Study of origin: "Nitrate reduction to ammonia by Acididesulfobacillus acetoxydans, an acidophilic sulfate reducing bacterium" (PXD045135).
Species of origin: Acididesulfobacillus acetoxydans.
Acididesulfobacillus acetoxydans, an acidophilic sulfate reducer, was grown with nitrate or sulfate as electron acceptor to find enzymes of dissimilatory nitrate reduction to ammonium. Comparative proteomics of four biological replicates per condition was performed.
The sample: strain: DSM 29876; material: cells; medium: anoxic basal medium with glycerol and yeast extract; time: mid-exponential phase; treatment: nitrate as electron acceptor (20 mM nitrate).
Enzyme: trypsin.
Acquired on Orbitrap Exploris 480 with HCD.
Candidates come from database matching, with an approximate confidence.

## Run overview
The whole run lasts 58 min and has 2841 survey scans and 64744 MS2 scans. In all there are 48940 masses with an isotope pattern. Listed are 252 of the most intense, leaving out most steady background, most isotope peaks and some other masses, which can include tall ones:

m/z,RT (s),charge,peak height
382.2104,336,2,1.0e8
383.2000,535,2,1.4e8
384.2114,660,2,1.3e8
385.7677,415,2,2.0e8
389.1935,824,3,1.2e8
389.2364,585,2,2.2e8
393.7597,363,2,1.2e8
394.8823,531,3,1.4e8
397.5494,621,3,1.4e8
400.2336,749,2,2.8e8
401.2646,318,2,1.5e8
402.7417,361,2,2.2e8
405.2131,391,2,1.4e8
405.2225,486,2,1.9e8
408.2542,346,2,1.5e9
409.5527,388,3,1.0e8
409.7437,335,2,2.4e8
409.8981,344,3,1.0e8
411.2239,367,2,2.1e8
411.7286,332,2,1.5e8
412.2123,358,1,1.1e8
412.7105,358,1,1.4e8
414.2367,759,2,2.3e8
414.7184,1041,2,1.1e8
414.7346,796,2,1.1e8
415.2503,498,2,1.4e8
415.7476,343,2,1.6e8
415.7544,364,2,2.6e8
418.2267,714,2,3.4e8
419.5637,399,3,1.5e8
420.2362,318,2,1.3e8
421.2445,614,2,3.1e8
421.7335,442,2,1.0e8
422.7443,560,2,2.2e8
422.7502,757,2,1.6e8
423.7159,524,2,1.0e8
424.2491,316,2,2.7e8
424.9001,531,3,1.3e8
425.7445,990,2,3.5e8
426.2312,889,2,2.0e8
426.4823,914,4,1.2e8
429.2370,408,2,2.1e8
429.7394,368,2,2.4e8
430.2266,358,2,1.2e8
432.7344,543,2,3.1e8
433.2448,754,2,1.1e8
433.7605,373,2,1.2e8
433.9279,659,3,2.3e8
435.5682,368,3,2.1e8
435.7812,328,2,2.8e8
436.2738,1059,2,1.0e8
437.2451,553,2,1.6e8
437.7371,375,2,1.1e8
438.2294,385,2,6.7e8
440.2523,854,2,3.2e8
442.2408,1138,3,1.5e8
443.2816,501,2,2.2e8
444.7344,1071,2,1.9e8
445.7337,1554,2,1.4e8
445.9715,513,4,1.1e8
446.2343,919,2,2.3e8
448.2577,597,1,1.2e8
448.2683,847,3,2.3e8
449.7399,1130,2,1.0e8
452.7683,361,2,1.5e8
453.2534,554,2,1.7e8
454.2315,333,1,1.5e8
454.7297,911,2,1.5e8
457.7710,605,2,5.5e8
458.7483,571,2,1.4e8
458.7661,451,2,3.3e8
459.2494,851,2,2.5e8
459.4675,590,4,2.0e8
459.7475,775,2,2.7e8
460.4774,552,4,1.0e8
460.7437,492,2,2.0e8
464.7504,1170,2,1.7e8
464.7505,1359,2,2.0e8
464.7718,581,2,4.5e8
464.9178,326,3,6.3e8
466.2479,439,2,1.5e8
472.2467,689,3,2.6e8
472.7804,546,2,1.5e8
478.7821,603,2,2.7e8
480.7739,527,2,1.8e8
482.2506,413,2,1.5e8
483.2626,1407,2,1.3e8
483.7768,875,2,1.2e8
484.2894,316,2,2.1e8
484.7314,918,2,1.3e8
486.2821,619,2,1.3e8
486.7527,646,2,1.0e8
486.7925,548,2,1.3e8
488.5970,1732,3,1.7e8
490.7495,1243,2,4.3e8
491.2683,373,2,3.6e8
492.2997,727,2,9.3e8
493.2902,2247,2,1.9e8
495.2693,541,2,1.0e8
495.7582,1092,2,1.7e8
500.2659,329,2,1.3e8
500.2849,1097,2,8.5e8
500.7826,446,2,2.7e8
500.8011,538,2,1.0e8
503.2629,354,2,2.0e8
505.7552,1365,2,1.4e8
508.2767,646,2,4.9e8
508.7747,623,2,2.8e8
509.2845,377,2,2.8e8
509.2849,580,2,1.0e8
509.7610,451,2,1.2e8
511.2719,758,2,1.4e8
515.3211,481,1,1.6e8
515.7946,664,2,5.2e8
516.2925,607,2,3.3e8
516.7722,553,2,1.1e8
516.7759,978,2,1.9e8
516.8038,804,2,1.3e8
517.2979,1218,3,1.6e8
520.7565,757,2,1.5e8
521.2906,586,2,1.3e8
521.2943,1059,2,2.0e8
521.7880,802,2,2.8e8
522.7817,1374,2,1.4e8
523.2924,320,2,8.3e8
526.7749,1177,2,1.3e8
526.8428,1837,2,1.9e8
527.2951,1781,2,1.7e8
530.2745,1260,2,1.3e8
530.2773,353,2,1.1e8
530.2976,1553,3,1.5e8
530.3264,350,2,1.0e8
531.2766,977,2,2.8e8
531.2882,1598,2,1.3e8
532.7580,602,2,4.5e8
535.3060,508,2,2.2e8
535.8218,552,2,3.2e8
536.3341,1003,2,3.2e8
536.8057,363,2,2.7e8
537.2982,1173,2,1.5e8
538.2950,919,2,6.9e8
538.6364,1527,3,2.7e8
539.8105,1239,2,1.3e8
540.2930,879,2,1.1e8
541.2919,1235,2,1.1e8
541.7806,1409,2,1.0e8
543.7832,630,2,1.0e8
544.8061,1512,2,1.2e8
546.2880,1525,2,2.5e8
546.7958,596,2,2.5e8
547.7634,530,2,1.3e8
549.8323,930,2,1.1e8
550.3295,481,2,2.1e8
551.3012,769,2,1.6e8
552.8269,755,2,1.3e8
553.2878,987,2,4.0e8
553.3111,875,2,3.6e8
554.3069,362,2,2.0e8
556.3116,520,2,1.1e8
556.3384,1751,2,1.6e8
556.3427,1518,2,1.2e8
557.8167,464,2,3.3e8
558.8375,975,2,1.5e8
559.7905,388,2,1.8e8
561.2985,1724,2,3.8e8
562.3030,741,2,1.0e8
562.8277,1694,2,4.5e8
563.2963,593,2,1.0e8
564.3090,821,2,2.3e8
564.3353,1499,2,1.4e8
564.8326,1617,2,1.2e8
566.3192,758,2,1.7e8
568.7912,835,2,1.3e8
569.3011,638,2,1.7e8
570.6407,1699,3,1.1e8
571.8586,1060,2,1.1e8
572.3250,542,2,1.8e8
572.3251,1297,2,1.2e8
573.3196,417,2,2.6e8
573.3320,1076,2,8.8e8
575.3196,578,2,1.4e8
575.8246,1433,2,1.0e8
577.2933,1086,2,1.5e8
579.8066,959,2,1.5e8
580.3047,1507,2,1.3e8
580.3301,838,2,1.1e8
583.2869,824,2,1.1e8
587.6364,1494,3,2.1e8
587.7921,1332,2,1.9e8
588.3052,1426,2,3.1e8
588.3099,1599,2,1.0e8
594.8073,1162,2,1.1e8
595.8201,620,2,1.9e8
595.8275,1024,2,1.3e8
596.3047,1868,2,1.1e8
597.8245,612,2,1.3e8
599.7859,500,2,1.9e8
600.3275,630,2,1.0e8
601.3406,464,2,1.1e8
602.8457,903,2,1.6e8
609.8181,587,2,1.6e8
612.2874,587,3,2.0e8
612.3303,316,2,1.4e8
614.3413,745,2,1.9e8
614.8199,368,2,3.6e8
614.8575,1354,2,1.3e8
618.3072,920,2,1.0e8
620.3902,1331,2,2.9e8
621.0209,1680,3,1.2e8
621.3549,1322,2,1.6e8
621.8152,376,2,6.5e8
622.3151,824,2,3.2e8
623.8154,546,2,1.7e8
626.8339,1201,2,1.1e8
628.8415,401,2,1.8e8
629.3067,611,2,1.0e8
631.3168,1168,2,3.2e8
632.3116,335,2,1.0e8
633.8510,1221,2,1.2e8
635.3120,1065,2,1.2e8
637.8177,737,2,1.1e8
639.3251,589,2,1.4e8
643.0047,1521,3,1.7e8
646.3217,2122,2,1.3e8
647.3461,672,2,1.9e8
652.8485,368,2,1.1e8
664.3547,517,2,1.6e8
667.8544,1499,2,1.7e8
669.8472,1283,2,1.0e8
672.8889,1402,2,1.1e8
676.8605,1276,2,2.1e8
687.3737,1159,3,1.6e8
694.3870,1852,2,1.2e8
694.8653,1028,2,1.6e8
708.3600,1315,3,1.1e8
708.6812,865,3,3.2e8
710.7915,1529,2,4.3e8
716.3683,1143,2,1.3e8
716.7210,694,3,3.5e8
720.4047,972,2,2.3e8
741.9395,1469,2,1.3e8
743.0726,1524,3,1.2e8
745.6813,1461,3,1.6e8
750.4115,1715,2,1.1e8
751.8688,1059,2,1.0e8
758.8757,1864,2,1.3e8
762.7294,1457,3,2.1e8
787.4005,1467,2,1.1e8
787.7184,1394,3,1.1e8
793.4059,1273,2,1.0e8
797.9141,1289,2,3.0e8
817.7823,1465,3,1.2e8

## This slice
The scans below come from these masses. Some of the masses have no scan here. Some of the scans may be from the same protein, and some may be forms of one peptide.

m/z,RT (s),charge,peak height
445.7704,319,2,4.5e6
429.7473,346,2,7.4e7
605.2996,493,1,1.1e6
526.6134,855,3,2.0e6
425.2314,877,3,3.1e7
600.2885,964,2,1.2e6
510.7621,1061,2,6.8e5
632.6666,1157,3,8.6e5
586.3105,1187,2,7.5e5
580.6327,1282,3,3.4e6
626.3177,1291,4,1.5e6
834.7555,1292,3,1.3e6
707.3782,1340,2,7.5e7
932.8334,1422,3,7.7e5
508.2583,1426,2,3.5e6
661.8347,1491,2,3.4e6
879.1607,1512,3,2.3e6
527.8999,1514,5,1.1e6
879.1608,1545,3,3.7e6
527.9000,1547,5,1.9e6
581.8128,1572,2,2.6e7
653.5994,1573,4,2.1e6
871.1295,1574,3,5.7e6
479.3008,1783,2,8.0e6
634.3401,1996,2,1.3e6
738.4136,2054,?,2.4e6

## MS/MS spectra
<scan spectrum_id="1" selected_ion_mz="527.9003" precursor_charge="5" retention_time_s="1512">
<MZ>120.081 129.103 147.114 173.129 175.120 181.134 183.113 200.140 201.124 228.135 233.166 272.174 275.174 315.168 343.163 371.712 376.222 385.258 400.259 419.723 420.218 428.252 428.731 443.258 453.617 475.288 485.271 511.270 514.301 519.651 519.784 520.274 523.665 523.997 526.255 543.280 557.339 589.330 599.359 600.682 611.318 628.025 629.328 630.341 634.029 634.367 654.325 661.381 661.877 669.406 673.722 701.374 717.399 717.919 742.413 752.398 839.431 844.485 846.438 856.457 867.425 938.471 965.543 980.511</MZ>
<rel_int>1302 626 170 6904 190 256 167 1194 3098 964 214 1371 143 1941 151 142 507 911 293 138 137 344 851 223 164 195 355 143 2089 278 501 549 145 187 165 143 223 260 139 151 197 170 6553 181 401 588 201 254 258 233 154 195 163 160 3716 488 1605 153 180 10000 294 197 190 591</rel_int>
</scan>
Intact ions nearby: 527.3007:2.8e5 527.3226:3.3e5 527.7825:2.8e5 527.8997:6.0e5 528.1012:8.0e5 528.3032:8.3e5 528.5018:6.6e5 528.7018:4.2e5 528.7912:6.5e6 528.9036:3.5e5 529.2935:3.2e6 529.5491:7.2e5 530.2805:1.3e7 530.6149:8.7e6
Sequence: TPSHIVAIRPLKDGVISDFNVTQK, 90%
Source protein: Cell shape-determining protein MreB (mreB, A0A8S0W1K4)
Identified fragments:
ion	m/z
y1	147.114
y2	275.174
y3	376.222
y4	475.288
y5	589.330
y8	938.471
y17^2	965.543
b18^3	634.029
y1-H2O	129.103
immonium F	120.081
b18^3 M+1	634.367
Probable second peptide in the scan: SLNLDELPR, charge 2, m/z 528.79; its peaks: y1 175.120, b2 201.124, y2 272.174, b3 315.168, y3 385.258, b4 428.252, y4 514.301, b5 543.280, y5 629.328, y6 742.413, y7 856.457

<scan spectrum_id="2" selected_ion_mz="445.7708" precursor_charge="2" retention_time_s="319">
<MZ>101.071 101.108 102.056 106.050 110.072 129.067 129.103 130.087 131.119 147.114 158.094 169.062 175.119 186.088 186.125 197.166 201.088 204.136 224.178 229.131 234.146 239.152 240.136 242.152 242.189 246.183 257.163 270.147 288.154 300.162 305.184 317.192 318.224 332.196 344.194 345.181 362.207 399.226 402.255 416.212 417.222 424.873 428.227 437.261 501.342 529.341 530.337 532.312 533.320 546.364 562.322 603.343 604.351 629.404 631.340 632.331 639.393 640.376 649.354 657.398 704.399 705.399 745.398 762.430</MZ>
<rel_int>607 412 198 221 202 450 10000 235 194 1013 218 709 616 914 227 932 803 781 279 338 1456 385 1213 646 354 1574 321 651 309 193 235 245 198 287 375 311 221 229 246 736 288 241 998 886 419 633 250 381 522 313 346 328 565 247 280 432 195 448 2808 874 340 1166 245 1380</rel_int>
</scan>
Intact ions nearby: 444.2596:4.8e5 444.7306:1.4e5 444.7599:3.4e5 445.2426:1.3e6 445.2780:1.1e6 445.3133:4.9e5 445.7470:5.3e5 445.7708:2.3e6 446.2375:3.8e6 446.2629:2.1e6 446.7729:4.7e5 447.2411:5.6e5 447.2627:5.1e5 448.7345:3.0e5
Sequence: KISSLQKS, 99%
Source protein: Cell shape-determining protein MreB (mreB, A0A8S0W1K4)
Identified fragments:
ion	m/z
y1	106.050
y2	234.146
y3	362.207
y5	562.322
y6	649.354
y7	762.430
b2	242.189
b5	529.341
b6	657.398
y3-H2O	344.194
y3-NH3	345.181
y6-H2O	631.340
y6-NH3	632.331
b2-H2O	224.178
b4-NH3	399.226
b6-H2O	639.393
b6-NH3	640.376
a1	101.108
a5	501.342
a6	629.404
prec-NH3^2	437.261
immonium Q	101.071

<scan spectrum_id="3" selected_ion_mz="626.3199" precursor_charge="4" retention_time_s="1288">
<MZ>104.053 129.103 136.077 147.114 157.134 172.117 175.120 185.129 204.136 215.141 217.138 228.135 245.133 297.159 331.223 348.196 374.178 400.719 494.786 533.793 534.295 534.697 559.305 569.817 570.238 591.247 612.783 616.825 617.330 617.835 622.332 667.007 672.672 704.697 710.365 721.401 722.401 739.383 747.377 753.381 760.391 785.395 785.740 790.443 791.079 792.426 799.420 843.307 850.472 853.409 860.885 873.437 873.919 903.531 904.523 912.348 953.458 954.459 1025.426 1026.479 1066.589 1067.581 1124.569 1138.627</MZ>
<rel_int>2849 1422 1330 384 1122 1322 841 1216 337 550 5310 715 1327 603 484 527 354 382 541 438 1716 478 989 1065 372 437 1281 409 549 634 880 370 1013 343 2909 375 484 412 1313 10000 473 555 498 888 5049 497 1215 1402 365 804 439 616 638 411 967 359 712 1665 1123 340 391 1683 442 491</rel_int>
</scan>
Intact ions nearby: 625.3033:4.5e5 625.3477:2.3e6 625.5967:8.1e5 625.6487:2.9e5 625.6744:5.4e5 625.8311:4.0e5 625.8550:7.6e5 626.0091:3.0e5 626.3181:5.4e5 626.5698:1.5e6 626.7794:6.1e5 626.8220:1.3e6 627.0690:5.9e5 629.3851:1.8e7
Sequence: MLELNRPEWTDEKTGELERR, 99%
Source protein: HEAT repeat protein (DEACI_2826, A0A8S0Y3U3)
Identified fragments:
ion	m/z
y1	175.120
y2	331.223
y8^2	494.786
y9^2	559.305
y10^2	616.825
y12^2	760.391
y14^2	873.437
y16^3	672.672
y17^3	710.365
y18^3	753.381
y19^3	791.079
b2	245.133
b3	374.178
a2	217.138
LN internal	228.135
immonium M	104.053
y10^2 M+1	617.330
y10^2 M+2	617.835

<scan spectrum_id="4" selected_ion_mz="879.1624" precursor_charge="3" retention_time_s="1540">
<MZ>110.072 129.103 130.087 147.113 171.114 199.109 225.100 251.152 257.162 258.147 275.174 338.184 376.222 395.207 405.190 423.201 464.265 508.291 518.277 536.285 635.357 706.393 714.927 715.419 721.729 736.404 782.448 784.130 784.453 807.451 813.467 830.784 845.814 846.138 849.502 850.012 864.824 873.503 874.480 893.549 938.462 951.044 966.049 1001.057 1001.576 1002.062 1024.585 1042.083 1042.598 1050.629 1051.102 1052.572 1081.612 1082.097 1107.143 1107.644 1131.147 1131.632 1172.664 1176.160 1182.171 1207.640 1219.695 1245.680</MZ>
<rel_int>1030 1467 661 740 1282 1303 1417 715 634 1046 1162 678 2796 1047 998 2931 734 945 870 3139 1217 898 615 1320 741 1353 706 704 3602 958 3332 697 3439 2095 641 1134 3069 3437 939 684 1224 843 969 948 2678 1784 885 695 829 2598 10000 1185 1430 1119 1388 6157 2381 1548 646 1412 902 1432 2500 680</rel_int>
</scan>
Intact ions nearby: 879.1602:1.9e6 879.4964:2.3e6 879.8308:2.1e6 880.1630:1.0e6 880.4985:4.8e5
Same neutral mass as scan 1, at another charge and at about the same time. Recurring here: that scan's y1, y2, y3 and y8.
Sequence: TPSHIVAIRPLKDGVISDFNVTQK, 90%
Source protein: Cell shape-determining protein MreB (mreB, A0A8S0W1K4)
Identified fragments:
ion	m/z
y1	147.113
y2	275.174
y3	376.222
y6	736.404
y8	938.462
y11	1207.640
y18^2	1001.057
y20^2	1107.143
b2	199.109
b4	423.201
b5	536.285
b6	635.357
b7	706.393
b13^2	714.927
y1-H2O	129.103
y1-NH3	130.087
y2-H2O	257.162
y19-NH3^2	1042.083
b4-H2O	405.190
b5-H2O	518.277
b15-NH3^2	784.453
a2	171.114
a3	258.147
a4	395.207
a5	508.291
SHI internal	338.184
immonium H	110.072

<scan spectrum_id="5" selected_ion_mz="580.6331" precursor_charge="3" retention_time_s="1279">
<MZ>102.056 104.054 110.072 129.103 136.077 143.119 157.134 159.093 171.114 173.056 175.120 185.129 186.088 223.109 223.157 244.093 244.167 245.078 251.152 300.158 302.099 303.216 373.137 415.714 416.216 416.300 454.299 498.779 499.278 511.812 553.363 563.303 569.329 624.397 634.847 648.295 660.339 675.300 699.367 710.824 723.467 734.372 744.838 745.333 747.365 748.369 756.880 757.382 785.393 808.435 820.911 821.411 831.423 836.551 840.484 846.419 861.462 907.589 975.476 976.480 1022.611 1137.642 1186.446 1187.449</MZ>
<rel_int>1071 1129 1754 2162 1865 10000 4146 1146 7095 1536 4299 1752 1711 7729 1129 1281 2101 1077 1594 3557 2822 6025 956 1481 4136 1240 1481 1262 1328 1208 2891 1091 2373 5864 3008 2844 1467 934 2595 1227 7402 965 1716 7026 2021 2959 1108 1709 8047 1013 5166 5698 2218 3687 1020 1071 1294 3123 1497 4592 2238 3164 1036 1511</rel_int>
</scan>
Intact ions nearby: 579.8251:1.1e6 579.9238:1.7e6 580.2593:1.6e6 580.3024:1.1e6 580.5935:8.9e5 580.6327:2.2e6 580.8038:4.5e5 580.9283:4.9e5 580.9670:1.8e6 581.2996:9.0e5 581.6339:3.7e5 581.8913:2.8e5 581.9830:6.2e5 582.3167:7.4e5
Sequence: VAGDEMDDAIVAHIKR, 99%
Source protein: Cell shape-determining protein MreB (mreB, A0A8S0W1K4)
Identified fragments:
ion	m/z
y1	175.120
y2	303.216
y3	416.300
y4	553.363
y5	624.397
y6	723.467
y7	836.551
y8	907.589
y8^2	454.299
y9	1022.611
y9^2	511.812
y10	1137.642
y10^2	569.329
y11^2	634.847
y12^2	699.367
y13^2	756.880
y14^2	785.393
y15^2	820.911
b2	171.114
y13-NH3^2	748.369
a2	143.119
GD internal	173.056
HI-CO internal	223.157
AGD internal	244.093
DE internal	245.078
HI internal	251.152
GDE internal	302.099
AGDE internal	373.137
immonium E	102.056
immonium M	104.054
immonium H	110.072
y13^2 M+1	757.382
y15^2 M+1	821.411
Probable second peptide in the scan: AIDLVDEAASR, charge 2, m/z 580.30; its peaks: b2 185.129, b3 300.158, y6 648.295, y7 747.365, y9 975.476

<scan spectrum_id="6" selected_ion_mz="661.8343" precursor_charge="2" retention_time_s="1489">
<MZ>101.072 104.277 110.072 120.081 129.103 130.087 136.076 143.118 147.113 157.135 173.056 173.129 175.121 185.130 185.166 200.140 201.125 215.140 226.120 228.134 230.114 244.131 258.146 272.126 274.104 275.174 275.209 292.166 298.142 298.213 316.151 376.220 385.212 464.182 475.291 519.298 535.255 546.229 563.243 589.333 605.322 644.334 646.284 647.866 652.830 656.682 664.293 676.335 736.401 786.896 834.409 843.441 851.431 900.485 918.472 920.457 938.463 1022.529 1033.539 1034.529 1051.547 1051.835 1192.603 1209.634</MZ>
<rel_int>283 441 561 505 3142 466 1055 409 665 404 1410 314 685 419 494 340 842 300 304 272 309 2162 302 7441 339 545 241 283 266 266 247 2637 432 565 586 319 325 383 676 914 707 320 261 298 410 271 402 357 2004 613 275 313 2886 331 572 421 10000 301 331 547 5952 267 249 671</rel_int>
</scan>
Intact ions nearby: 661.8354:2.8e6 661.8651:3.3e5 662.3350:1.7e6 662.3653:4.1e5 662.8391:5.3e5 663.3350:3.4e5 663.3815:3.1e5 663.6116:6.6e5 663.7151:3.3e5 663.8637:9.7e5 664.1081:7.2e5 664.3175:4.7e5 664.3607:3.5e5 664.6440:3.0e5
Relative to scan 1, this peptide measures about 1312.81 Da lighter. The peaks in common include that scan's y1, y2, y3, y4, y5 and y8.
Sequence: DGVISDFNVTQK, 99%
Source protein: Cell shape-determining protein MreB (mreB, A0A8S0W1K4)
Identified fragments:
ion	m/z
y1	147.113
y2	275.174
y3	376.220
y4	475.291
y5	589.333
y6	736.401
y7	851.431
y8	938.463
y9	1051.547
b2	173.056
b3	272.126
b4	385.212
y1-H2O	129.103
y1-NH3	130.087
y2-NH3	258.146
y7-NH3	834.409
y8-H2O	920.457
y9-H2O	1033.539
y9-NH3	1034.529
a3	244.131
prec-H2O^2	652.830
IS-CO internal	173.129
IS internal	201.125
TQ internal	230.114
ISD-H2O internal	298.142
ISD internal	316.151
SDFN internal	464.182
immonium Q	101.072
immonium F	120.081

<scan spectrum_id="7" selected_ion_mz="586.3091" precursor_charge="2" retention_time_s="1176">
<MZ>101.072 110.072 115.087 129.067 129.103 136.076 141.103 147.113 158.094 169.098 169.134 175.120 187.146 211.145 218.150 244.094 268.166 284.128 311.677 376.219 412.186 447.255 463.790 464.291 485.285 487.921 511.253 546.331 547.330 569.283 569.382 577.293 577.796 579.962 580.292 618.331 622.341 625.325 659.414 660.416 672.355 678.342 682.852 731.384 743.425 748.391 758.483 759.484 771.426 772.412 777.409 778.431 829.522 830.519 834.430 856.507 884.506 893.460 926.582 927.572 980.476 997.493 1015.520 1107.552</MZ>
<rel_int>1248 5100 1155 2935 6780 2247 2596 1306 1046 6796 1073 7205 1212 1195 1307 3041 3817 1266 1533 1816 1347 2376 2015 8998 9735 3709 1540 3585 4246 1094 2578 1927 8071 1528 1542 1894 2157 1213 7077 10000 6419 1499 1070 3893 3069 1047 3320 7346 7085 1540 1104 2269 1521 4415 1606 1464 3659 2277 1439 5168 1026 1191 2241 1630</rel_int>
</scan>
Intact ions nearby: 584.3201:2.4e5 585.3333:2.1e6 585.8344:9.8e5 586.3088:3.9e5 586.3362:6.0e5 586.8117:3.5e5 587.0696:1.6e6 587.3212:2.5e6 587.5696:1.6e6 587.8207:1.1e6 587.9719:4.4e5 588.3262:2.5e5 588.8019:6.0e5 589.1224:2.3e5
Sequence: RYNLMVGYR, 99%
Source protein: Cell shape-determining protein MreB (mreB, A0A8S0W1K4)
Identified fragments:
ion	m/z
y1	175.120
y5	625.325
y8	1015.520
b5	678.342
b6	777.409
b7	834.430
b8	997.493
y1-NH3	158.094
b8-NH3	980.476
prec-H2O^2	577.293
prec-NH3^2	577.796
immonium Y	136.076
Probable second peptide in the scan: AGDPAVLVASAAK, charge 2, m/z 585.33; its peaks: b2 129.067, y1 147.113, y2 218.150, b3 244.094, y4 376.219, b5 412.186, y5 447.255, b6 511.253, y7 659.414, y8 758.483, y9 829.522

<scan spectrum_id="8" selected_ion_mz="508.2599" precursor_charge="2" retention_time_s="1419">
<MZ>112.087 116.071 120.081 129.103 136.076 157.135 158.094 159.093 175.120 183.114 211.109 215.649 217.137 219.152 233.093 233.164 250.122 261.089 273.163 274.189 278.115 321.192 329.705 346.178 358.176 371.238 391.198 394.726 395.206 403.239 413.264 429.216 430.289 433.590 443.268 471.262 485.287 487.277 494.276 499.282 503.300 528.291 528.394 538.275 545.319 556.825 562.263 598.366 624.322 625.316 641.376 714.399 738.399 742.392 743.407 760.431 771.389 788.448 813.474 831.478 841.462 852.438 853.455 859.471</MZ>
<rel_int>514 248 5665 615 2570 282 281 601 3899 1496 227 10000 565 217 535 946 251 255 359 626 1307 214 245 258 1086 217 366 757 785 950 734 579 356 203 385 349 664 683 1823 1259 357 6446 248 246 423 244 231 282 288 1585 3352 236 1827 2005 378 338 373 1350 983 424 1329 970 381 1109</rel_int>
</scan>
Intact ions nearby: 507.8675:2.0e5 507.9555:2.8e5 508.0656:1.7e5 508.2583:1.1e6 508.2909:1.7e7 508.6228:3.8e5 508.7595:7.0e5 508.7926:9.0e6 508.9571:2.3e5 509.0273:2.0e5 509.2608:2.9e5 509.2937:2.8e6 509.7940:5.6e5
Sequence: YNLMVGYR, 99%
Source protein: Cell shape-determining protein MreB (mreB, A0A8S0W1K4)
Identified fragments:
ion	m/z
y1	175.120
y3	395.206
y4	494.276
y5	625.316
y6	738.399
y7	852.438
b2	278.115
b3	391.198
y1-NH3	158.094
b2-NH3	261.089
a2	250.122
immonium R-NH3	112.087
immonium Y	136.076

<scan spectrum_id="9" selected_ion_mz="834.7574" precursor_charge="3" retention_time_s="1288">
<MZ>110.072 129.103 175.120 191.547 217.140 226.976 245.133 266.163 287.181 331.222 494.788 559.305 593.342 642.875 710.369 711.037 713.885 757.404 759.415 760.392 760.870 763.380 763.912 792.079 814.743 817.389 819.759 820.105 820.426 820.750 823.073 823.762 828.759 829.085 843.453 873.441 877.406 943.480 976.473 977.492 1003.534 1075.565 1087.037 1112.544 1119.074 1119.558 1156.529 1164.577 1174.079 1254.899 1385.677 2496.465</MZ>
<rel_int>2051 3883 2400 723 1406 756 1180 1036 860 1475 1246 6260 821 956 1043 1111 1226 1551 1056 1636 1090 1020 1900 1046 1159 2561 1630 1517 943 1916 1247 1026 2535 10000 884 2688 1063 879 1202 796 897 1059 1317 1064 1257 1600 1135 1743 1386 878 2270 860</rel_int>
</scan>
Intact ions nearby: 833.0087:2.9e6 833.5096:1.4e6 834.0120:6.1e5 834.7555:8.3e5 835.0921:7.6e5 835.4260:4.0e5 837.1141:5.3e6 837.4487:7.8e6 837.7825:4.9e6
The same neutral mass as scan 3, in a different charge state and at about the same time. Recurring here: that scan's b2, y1, y2, y8^2, y9^2, y12^2, y14^2 and y17^3.
Sequence: MLELNRPEWTDEKTGELERR, 90%
Source protein: HEAT repeat protein (DEACI_2826, A0A8S0Y3U3)
Identified fragments:
ion	m/z
y1	175.120
y2	331.222
y4^2	287.181
y6	759.415
y8^2	494.788
y9^2	559.305
y12^2	760.392
y14^2	873.441
y17^3	710.369
b2	245.133
b6	757.404
b11	1385.677
b19^2	1164.577
y7-NH3	843.453
a2	217.140
prec-H2O^3	828.759
prec-NH3^3	829.085

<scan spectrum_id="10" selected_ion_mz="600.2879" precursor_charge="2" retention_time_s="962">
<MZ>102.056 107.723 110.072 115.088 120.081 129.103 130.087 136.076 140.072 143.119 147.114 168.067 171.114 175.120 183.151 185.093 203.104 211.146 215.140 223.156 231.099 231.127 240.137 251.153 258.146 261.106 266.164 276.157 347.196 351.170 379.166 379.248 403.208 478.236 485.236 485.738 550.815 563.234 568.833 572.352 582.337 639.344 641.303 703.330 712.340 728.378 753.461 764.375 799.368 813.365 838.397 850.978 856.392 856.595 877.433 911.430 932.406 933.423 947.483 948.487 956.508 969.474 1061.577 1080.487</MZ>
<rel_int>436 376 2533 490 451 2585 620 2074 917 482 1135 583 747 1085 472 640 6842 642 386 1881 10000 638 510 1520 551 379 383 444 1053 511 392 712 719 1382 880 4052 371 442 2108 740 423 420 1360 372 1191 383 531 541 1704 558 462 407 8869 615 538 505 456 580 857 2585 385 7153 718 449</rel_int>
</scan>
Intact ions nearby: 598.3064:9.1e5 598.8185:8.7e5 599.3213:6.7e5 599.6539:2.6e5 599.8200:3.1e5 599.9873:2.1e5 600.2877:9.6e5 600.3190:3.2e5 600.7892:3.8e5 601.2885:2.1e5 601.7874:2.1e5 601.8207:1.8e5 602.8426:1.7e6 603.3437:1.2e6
Sequence: TEIGSAYMAEK, 99%
Source protein: Cell shape-determining protein MreB (mreB, A0A8S0W1K4)
Identified fragments:
ion	m/z
y1	147.114
y2	276.157
y3	347.196
y4	478.236
y5	641.303
y6	712.340
y7	799.368
y8	856.392
y9	969.474
y9^2	485.236
b2	231.099
y1-H2O	129.103
y1-NH3	130.087
y2-H2O	258.146
a2	203.104
IG-CO internal	143.119
IG internal	171.114
GSAY internal	379.166
immonium E	102.056
immonium Y	136.076

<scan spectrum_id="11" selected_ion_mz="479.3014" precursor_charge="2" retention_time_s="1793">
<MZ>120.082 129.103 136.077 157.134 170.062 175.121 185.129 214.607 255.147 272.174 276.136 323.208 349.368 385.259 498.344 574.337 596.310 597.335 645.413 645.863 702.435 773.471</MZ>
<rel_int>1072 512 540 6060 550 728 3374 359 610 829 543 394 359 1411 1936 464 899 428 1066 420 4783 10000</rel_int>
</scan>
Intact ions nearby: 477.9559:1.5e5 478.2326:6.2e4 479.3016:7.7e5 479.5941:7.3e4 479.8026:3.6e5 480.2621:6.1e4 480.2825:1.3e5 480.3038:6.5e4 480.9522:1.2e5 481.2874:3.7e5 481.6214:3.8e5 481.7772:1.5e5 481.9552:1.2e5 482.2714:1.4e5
Sequence: ALAGFILPR, 99%
Source protein: HEAT repeat protein (DEACI_2826, A0A8S0Y3U3)
Identified fragments:
ion	m/z
y1	175.121
y2	272.174
y3	385.259
y4	498.344
y5	645.413
y5^2	323.208
y6	702.435
y7	773.471
b2	185.129
y2-NH3	255.147
a2	157.134
AGF internal	276.136
immonium F	120.082

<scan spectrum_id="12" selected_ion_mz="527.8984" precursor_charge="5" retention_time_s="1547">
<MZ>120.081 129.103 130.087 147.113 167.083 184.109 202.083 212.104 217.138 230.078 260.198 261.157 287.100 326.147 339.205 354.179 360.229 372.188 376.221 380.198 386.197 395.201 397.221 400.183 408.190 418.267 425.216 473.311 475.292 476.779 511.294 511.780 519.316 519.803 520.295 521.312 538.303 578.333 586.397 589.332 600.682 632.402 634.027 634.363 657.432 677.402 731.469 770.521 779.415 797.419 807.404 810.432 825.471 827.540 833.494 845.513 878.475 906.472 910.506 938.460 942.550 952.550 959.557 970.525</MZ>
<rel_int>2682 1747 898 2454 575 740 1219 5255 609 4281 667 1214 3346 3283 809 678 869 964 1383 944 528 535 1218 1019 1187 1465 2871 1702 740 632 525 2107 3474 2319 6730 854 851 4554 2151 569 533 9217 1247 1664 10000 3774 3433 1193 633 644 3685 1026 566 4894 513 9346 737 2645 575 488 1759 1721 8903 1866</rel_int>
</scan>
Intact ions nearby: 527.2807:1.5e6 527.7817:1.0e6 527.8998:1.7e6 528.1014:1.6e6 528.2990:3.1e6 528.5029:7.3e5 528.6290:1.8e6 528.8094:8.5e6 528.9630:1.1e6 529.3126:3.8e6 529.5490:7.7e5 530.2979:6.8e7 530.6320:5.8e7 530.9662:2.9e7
The same precursor as scan 1. Shared peaks include that scan's b18^3, y1, y3, y4, y5 and y8.
Sequence: TPSHIVAIRPLKDGVISDFNVTQK, 90%
Source protein: Cell shape-determining protein MreB (mreB, A0A8S0W1K4)
Identified fragments:
ion	m/z
y1	147.113
y3	376.221
y4	475.292
y5	589.332
y8	938.460
b4^2	212.104
b18^3	634.027
y1-H2O	129.103
y1-NH3	130.087
immonium F	120.081
b18^3 M+1	634.363
Probable second peptide in the scan: NDGIAILVGGK, charge 2, m/z 528.81; its peaks: b2 230.078, y3 261.157, b3 287.100, b4 400.183, y5 473.311, y6 586.397, y7 657.432, y8 770.521, y9 827.540, b10 910.506

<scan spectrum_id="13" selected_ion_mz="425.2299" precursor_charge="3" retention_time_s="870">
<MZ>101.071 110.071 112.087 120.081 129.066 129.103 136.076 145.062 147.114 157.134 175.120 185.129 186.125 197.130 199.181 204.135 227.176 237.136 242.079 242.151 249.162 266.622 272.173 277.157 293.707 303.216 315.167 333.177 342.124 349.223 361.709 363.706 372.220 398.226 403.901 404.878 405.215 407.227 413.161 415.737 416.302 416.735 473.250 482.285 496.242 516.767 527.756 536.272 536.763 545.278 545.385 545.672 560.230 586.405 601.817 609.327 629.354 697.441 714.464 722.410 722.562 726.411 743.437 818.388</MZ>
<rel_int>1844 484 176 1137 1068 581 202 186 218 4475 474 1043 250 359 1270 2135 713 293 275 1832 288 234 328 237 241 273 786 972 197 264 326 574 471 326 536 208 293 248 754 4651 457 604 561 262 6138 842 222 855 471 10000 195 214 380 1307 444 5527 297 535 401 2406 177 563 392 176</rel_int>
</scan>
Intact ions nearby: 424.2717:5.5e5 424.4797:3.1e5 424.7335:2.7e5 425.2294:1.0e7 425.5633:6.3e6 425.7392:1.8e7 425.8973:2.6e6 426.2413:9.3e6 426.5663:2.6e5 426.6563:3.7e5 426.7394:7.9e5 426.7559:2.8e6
Sequence: ALGSDSPFARPR, 99%
Source protein: Cell shape-determining protein MreB (mreB, A0A8S0W1K4)
Identified fragments:
ion	m/z
y1	175.120
y2	272.173
y6	743.437
y6^2	372.220
y7^2	415.737
y8^2	473.250
y9^2	516.767
y10^2	545.278
y11^2	601.817
b2	185.129
b3	242.151
y4-NH3	482.285
y5-NH3	629.354
y6-NH3	726.411
y6-NH3^2	363.706
y7-NH3^2	407.227
y10-H2O^2	536.272
y10-NH3^2	536.763
a2	157.134
GS internal	145.062
immonium R-NH3	112.087
immonium F	120.081
Probable second peptide in the scan: HGM[Oxidation]AFQGLLKR, charge 3, m/z 425.23; its peaks: y2 303.216, b3 342.124, b4 413.161, y3 416.302, b5 560.230, y5 586.405, y6 714.464

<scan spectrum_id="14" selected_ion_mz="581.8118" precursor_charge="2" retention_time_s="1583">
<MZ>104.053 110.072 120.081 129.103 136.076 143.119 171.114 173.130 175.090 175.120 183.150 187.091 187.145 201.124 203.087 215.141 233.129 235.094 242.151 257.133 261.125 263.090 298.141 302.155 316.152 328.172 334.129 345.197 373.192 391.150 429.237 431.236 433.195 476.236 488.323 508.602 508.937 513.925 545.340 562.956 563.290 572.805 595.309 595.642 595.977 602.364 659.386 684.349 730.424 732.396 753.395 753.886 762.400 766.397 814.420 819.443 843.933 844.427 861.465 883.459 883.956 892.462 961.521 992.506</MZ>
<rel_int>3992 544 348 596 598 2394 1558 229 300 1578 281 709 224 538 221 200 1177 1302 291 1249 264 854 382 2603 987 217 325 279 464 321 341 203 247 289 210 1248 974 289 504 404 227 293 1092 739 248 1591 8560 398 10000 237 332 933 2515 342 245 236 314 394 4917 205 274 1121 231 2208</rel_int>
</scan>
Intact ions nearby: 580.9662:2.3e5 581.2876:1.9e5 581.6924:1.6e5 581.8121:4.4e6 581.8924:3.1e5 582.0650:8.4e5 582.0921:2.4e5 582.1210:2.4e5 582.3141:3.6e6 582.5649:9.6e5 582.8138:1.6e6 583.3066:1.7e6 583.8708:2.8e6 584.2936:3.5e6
Sequence: GIMMAGGGSLLR, 99%
Source protein: Cell shape-determining protein MreB (mreB, A0A8S0W1K4)
Identified fragments:
ion	m/z
y1	175.120
y4	488.323
y5	545.340
y6	602.364
y7	659.386
y8	730.424
y9	861.465
y9^2	431.236
y10	992.506
b2	171.114
b3	302.155
b4	433.195
a2	143.119
prec-H2O^2	572.805
SL-CO internal	173.130
MA-CO internal	175.090
SL internal	201.124
MA internal	203.087
MM-CO internal	235.094
MM internal	263.090
MMA internal	334.129
MMAG internal	391.150
immonium M	104.053

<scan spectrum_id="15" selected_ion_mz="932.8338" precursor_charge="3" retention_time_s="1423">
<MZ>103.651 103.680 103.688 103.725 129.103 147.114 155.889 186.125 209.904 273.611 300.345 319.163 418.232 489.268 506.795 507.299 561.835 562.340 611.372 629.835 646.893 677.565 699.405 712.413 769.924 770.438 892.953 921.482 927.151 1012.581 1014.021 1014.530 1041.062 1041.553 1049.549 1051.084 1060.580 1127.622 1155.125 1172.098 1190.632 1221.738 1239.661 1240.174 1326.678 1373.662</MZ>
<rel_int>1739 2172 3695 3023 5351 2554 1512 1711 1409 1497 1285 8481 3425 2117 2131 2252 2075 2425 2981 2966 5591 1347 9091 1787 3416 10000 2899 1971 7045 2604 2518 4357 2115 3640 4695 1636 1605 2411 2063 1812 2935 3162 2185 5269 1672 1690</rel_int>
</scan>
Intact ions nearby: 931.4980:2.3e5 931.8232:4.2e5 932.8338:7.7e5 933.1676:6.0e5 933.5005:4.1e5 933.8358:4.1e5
Sequence: GKGIVVREPSVVAMDMDNKAPLAVGDK, 99%
Source protein: Cell shape-determining protein MreB (mreB, A0A8S0W1K4)
Identified fragments:
ion	m/z
y1	147.114
y3	319.163
y4	418.232
y5	489.268
y7	699.405
y8	770.438
y10	1012.581
y10^2	506.795
y11	1127.622
y12^2	629.835
y13	1373.662
b2	186.125
b11^2	561.835
b12	1221.738
b12^2	611.372
b13^2	646.893
b14^2	712.413
b15^2	769.924
b17^2	892.953
b19^2	1014.021
b20^2	1049.549
b24^2	1239.661
y1-H2O	129.103
prec-NH3^3	927.151
y10^2 M+1	507.299
b11^2 M+1	562.340
b19^2 M+1	1014.530
b24^2 M+1	1240.174

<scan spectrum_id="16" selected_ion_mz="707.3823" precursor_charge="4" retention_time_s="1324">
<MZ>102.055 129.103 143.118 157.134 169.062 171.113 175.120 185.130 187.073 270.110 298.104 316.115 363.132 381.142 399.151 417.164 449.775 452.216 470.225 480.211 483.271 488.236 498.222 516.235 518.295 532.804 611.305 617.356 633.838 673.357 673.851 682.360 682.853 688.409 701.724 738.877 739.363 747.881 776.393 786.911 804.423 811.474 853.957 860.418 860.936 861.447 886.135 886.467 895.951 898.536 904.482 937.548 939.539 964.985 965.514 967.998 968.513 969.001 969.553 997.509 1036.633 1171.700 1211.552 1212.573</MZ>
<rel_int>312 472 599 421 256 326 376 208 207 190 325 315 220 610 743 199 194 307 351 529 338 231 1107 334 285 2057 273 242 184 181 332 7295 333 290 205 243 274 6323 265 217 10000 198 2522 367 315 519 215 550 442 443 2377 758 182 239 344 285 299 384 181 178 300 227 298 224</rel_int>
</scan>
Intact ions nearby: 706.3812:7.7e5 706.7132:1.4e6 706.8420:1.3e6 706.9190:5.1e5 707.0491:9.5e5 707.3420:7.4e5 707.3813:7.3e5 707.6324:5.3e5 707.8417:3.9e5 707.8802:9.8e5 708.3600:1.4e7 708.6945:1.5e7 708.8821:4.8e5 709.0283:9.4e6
Sequence: GIVVREPSVVAM[Oxidation]DMDNKAPLAVGDKAK, 75% or GIVVREPSVVAMDM[Oxidation]DNKAPLAVGDKAK, 15%
The site of the modification is ambiguous.
Source protein: Cell shape-determining protein MreB (mreB, A0A8S0W1K4)
Identified fragments under the best match:
ion	m/z
y5	518.295
y6	617.356
y7	688.409
y9	898.536
y9^2	449.775
y15^2	786.911
y16^2	860.418
y17^2	895.951
y25^3	886.135
b2	171.113
b9	937.548
b10	1036.633
b18^2	964.985
y1-H2O	129.103
a2	143.118
immonium E	102.055
y25^3 M+1	886.467

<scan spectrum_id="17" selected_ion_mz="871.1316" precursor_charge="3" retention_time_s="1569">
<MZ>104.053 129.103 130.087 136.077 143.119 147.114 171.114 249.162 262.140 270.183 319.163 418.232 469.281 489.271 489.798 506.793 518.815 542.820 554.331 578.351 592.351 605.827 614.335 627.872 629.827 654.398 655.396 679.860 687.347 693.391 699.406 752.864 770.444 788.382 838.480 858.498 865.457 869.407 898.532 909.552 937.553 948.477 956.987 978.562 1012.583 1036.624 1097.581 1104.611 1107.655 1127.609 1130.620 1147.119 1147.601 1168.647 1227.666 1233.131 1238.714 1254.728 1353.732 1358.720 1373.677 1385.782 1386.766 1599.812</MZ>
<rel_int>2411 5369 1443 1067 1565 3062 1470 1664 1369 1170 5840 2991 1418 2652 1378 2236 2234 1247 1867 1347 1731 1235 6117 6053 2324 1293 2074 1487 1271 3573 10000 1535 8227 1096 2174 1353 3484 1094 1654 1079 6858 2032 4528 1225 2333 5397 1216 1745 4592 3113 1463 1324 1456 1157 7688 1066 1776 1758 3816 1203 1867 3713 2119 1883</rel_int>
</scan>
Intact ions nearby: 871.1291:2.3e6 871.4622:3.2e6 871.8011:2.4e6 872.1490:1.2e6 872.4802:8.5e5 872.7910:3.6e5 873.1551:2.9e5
Compared with scan 15, this peptide measures about 185.11 Da lighter. Shared peaks include scan 15's y5, y7, y8, y10, y10^2, y11, y12^2 and y13. Moved by the same mass, divided by the ion's charge: that scan's b11^2 to 469.281 (b9^2 here), b12 to 1036.624 (b10 here), b12^2 to 518.815 (b10^2 here), b13^2 to 554.331 (b11^2 here), b20^2 to 956.987 (b18^2 here).
Sequence: GIVVREPSVVAMDMDNKAPLAVGDK, 99%
Source protein: Cell shape-determining protein MreB (mreB, A0A8S0W1K4)
Identified fragments:
ion	m/z
y1	147.114
y2	262.140
y3	319.163
y4	418.232
y5	489.271
y7	699.406
y8	770.444
y9	898.532
y10	1012.583
y10^2	506.793
y11	1127.609
y12^2	629.827
y13	1373.677
y13^2	687.347
y14^2	752.864
y15^2	788.382
b2	171.114
b3	270.183
b6	654.398
b8	838.480
b9	937.553
b9^2	469.281
b10	1036.624
b10^2	518.815
b11	1107.655
b11^2	554.331
b12	1238.714
b13	1353.732
b15	1599.812
b18^2	956.987
b21^2	1097.581
b22^2	1147.119
b24^2	1233.131
y1-H2O	129.103
y1-NH3	130.087
b18-NH3^2	948.477
a2	143.119
a9	909.552
prec-NH3^3	865.457
immonium M	104.053

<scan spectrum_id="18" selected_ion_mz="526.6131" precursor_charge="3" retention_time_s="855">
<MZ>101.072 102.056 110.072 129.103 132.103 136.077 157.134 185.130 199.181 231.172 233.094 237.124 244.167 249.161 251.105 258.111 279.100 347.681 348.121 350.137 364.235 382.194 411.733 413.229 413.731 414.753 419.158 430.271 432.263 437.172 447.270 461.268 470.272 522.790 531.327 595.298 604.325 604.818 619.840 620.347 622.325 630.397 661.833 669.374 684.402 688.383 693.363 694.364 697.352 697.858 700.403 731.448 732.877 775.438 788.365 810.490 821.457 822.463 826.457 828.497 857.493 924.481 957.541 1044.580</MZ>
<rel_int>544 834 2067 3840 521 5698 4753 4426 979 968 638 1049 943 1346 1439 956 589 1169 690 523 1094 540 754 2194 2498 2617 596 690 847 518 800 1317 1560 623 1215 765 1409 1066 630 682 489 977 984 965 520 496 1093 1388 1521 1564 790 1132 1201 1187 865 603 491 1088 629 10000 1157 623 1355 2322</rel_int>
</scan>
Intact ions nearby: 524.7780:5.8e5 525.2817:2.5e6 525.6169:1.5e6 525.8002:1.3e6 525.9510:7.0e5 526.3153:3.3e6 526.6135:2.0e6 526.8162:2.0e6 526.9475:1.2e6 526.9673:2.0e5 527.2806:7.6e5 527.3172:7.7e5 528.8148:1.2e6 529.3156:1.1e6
Sequence: LAADYSEPTVVREK, 99%
Source protein: HEAT repeat protein (DEACI_2826, A0A8S0Y3U3)
Identified fragments:
ion	m/z
y3	432.263
y4	531.327
y5	630.397
y6	731.448
y7	828.497
y7^2	414.753
y8	957.541
y9	1044.580
y9^2	522.790
y10^2	604.325
y11^2	661.833
y12^2	697.352
y13^2	732.877
b2	185.130
y1-H2O	129.103
y7-H2O	810.490
y8-H2O^2	470.272
a2	157.134
YS-H2O internal	233.094
YS internal	251.105
AAD internal	258.111
DY internal	279.100
ADY internal	350.137
ADYS internal	437.172
immonium E	102.056
immonium Y	136.077
y12^2 M+1	697.858
Probable second peptide in the scan: LLHEEAKVL, charge 2, m/z 526.31; its peaks: y1 132.103, y2 231.172, b3 364.235, b5 622.325, b6 693.363, b7 821.457

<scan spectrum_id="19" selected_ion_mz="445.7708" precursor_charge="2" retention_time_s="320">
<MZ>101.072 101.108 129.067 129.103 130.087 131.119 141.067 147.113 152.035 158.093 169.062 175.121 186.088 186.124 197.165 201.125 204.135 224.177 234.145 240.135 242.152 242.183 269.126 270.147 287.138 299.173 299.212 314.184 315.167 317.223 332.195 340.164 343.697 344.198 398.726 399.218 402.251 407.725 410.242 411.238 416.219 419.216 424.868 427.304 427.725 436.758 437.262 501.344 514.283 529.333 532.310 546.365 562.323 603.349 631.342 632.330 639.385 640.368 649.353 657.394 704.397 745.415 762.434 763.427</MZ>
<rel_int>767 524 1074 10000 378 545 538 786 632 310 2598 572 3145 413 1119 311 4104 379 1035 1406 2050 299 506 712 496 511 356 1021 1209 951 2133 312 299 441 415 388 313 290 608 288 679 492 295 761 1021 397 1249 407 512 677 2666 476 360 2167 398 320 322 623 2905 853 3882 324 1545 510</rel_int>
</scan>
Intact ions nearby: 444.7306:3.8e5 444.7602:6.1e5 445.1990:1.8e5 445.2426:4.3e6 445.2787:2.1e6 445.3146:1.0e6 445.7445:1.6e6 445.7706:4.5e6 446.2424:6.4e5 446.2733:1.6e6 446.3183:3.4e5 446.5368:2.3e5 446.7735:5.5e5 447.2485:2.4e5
The same precursor as scan 2 and at about the same time. The peaks in common include scan 2's b2, b5, b6, y2, y5, y6 and y7.
Sequence: KISSLQKS, 99%
Source protein: Cell shape-determining protein MreB (mreB, A0A8S0W1K4)
Identified fragments:
ion	m/z
y2	234.145
y5	562.323
y6	649.353
y7	762.434
b2	242.183
b5	529.333
b6	657.394
y3-H2O	344.198
y6-H2O	631.342
y6-NH3	632.330
y7-NH3	745.415
b2-H2O	224.177
b4-NH3	399.218
b6-H2O	639.385
b6-NH3	640.368
a1	101.108
a5	501.344
prec-H2O^2	436.758
prec-NH3^2	437.262
immonium Q	101.072

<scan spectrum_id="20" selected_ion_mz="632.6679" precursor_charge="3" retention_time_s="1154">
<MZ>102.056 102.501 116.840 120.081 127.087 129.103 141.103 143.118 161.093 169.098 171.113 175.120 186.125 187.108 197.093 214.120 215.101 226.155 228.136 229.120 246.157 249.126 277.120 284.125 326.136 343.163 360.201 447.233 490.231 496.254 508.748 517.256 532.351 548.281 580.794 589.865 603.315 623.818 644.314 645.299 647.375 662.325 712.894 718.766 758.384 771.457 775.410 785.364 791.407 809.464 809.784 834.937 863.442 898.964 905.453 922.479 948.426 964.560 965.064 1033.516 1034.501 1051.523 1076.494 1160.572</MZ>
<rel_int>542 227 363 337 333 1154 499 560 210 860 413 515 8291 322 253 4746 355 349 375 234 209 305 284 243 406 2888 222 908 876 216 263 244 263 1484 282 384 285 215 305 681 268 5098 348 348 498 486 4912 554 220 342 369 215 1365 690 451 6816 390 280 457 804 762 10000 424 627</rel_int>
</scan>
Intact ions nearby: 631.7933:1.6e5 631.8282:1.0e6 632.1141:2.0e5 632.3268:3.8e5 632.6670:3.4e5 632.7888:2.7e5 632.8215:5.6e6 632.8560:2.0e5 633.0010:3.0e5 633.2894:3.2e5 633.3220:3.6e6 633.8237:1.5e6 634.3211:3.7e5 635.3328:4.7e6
Relative to scan 5, this peptide measures about 156.10 Da heavier. Recurring here: scan 5's b2 and y1. Shifted by that mass, divided by the ion's charge: that scan's y8^2 to 532.351 (y9^2 here), y9^2 to 589.865 (y10^2 here), y10^2 to 647.375 (y11^2 here), y11^2 to 712.894 (y12^2 here), y13^2 to 834.937 (y14^2 here).
Sequence: VAGDEMDDAIVAHIKRR, 90%
Source protein: Cell shape-determining protein MreB (mreB, A0A8S0W1K4)
Identified fragments:
ion	m/z
y1	175.120
y9^2	532.351
y10^2	589.865
y11^2	647.375
y12^2	712.894
y14^2	834.937
y15^2	863.442
y16^2	898.964
b2	171.113
b3	228.136
b4	343.163
a2	143.118
immonium E	102.056
Probable second peptide in the scan: NVEFLNTSNAR, charge 2, m/z 632.82; its peaks: b2 214.120, y2 246.157, y3 360.201, y4 447.233, b4 490.231, y5 548.281, b5 603.315, y6 662.325, y7 775.410, y8 922.479, y9 1051.523

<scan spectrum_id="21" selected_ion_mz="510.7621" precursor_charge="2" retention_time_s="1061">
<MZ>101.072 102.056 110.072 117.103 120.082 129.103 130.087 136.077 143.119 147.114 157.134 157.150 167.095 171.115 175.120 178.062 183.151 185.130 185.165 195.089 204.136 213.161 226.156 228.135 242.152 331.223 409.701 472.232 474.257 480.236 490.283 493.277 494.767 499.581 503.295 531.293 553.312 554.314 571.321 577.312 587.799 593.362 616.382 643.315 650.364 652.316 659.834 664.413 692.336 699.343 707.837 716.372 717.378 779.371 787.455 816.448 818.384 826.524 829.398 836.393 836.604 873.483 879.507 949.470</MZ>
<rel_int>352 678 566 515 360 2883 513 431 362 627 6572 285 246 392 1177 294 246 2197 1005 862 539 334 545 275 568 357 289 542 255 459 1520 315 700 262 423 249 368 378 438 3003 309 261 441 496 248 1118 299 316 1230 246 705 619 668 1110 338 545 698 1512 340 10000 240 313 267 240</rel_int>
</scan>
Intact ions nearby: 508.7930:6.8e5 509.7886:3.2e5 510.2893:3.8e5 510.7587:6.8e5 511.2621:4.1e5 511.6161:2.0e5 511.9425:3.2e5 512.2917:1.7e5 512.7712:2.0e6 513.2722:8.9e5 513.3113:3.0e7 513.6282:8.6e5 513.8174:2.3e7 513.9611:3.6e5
Compared with scan 13, the neutral mass is about 253.16 Da lighter. Shared peaks include scan 13's b2, b3 and y1. Shifted by that mass: scan 13's y6 to 490.283 (y4 here).
Sequence: ALGSDSPFAR, 99%
Source protein: Cell shape-determining protein MreB (mreB, A0A8S0W1K4)
Identified fragments:
ion	m/z
y1	175.120
y4	490.283
y5	577.312
y6	692.336
y7	779.371
y8	836.393
y9	949.470
b2	185.130
b3	242.152
y8-H2O	818.384
y8-H2O^2	409.701
a2	157.134
LG-CO internal	143.119
LG internal	171.115
immonium F	120.082

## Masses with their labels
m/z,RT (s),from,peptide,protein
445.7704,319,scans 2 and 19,KISSLQKS,mreB
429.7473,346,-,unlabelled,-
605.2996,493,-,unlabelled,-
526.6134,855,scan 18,LAADYSEPTVVREK,HEAT repeat protein (A0A8S0Y3U3)
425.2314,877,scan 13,ALGSDSPFARPR,mreB
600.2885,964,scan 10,TEIGSAYMAEK,mreB
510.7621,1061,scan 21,ALGSDSPFAR,mreB
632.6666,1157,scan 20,VAGDEMDDAIVAHIKRR,mreB
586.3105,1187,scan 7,RYNLMVGYR,mreB
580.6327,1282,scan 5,VAGDEMDDAIVAHIKR,mreB
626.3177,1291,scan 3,MLELNRPEWTDEKTGELERR,HEAT repeat protein (A0A8S0Y3U3)
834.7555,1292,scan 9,MLELNRPEWTDEKTGELERR,HEAT repeat protein (A0A8S0Y3U3)
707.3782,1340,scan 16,GIVVREPSVVAM[Oxidation]DMDNKAPLAVGDKAK (site uncertain),mreB
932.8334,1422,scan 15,GKGIVVREPSVVAMDMDNKAPLAVGDK,mreB
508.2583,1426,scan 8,YNLMVGYR,mreB
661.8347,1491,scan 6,DGVISDFNVTQK,mreB
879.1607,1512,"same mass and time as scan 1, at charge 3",TPSHIVAIRPLKDGVISDFNVTQK,mreB
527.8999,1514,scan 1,TPSHIVAIRPLKDGVISDFNVTQK,mreB
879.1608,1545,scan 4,TPSHIVAIRPLKDGVISDFNVTQK,mreB
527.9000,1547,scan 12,TPSHIVAIRPLKDGVISDFNVTQK,mreB
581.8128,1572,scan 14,GIMMAGGGSLLR,mreB
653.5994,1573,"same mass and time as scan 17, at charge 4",GIVVREPSVVAMDMDNKAPLAVGDK,mreB
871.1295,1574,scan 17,GIVVREPSVVAMDMDNKAPLAVGDK,mreB
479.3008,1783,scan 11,ALAGFILPR,HEAT repeat protein (A0A8S0Y3U3)
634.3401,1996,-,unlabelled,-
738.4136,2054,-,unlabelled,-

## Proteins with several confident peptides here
- Scans 1, 2, 4, 5, 6, 7, 8, 10, 12, 13, 14, 15, 16, 17, 19, 20 and 21: 14 peptides of Cell shape-determining protein MreB (mreB, A0A8S0W1K4). These scans cover residues 22-50, 56-79, 88-99, 179-203, 210-220, 280-291 and 331-338 of its 338 residues.
- Scans 3, 9, 11 and 18: 3 peptides of HEAT repeat protein (DEACI_2826, A0A8S0Y3U3). These scans cover residues 1-20, 285-293 and 436-449 of its 460 residues.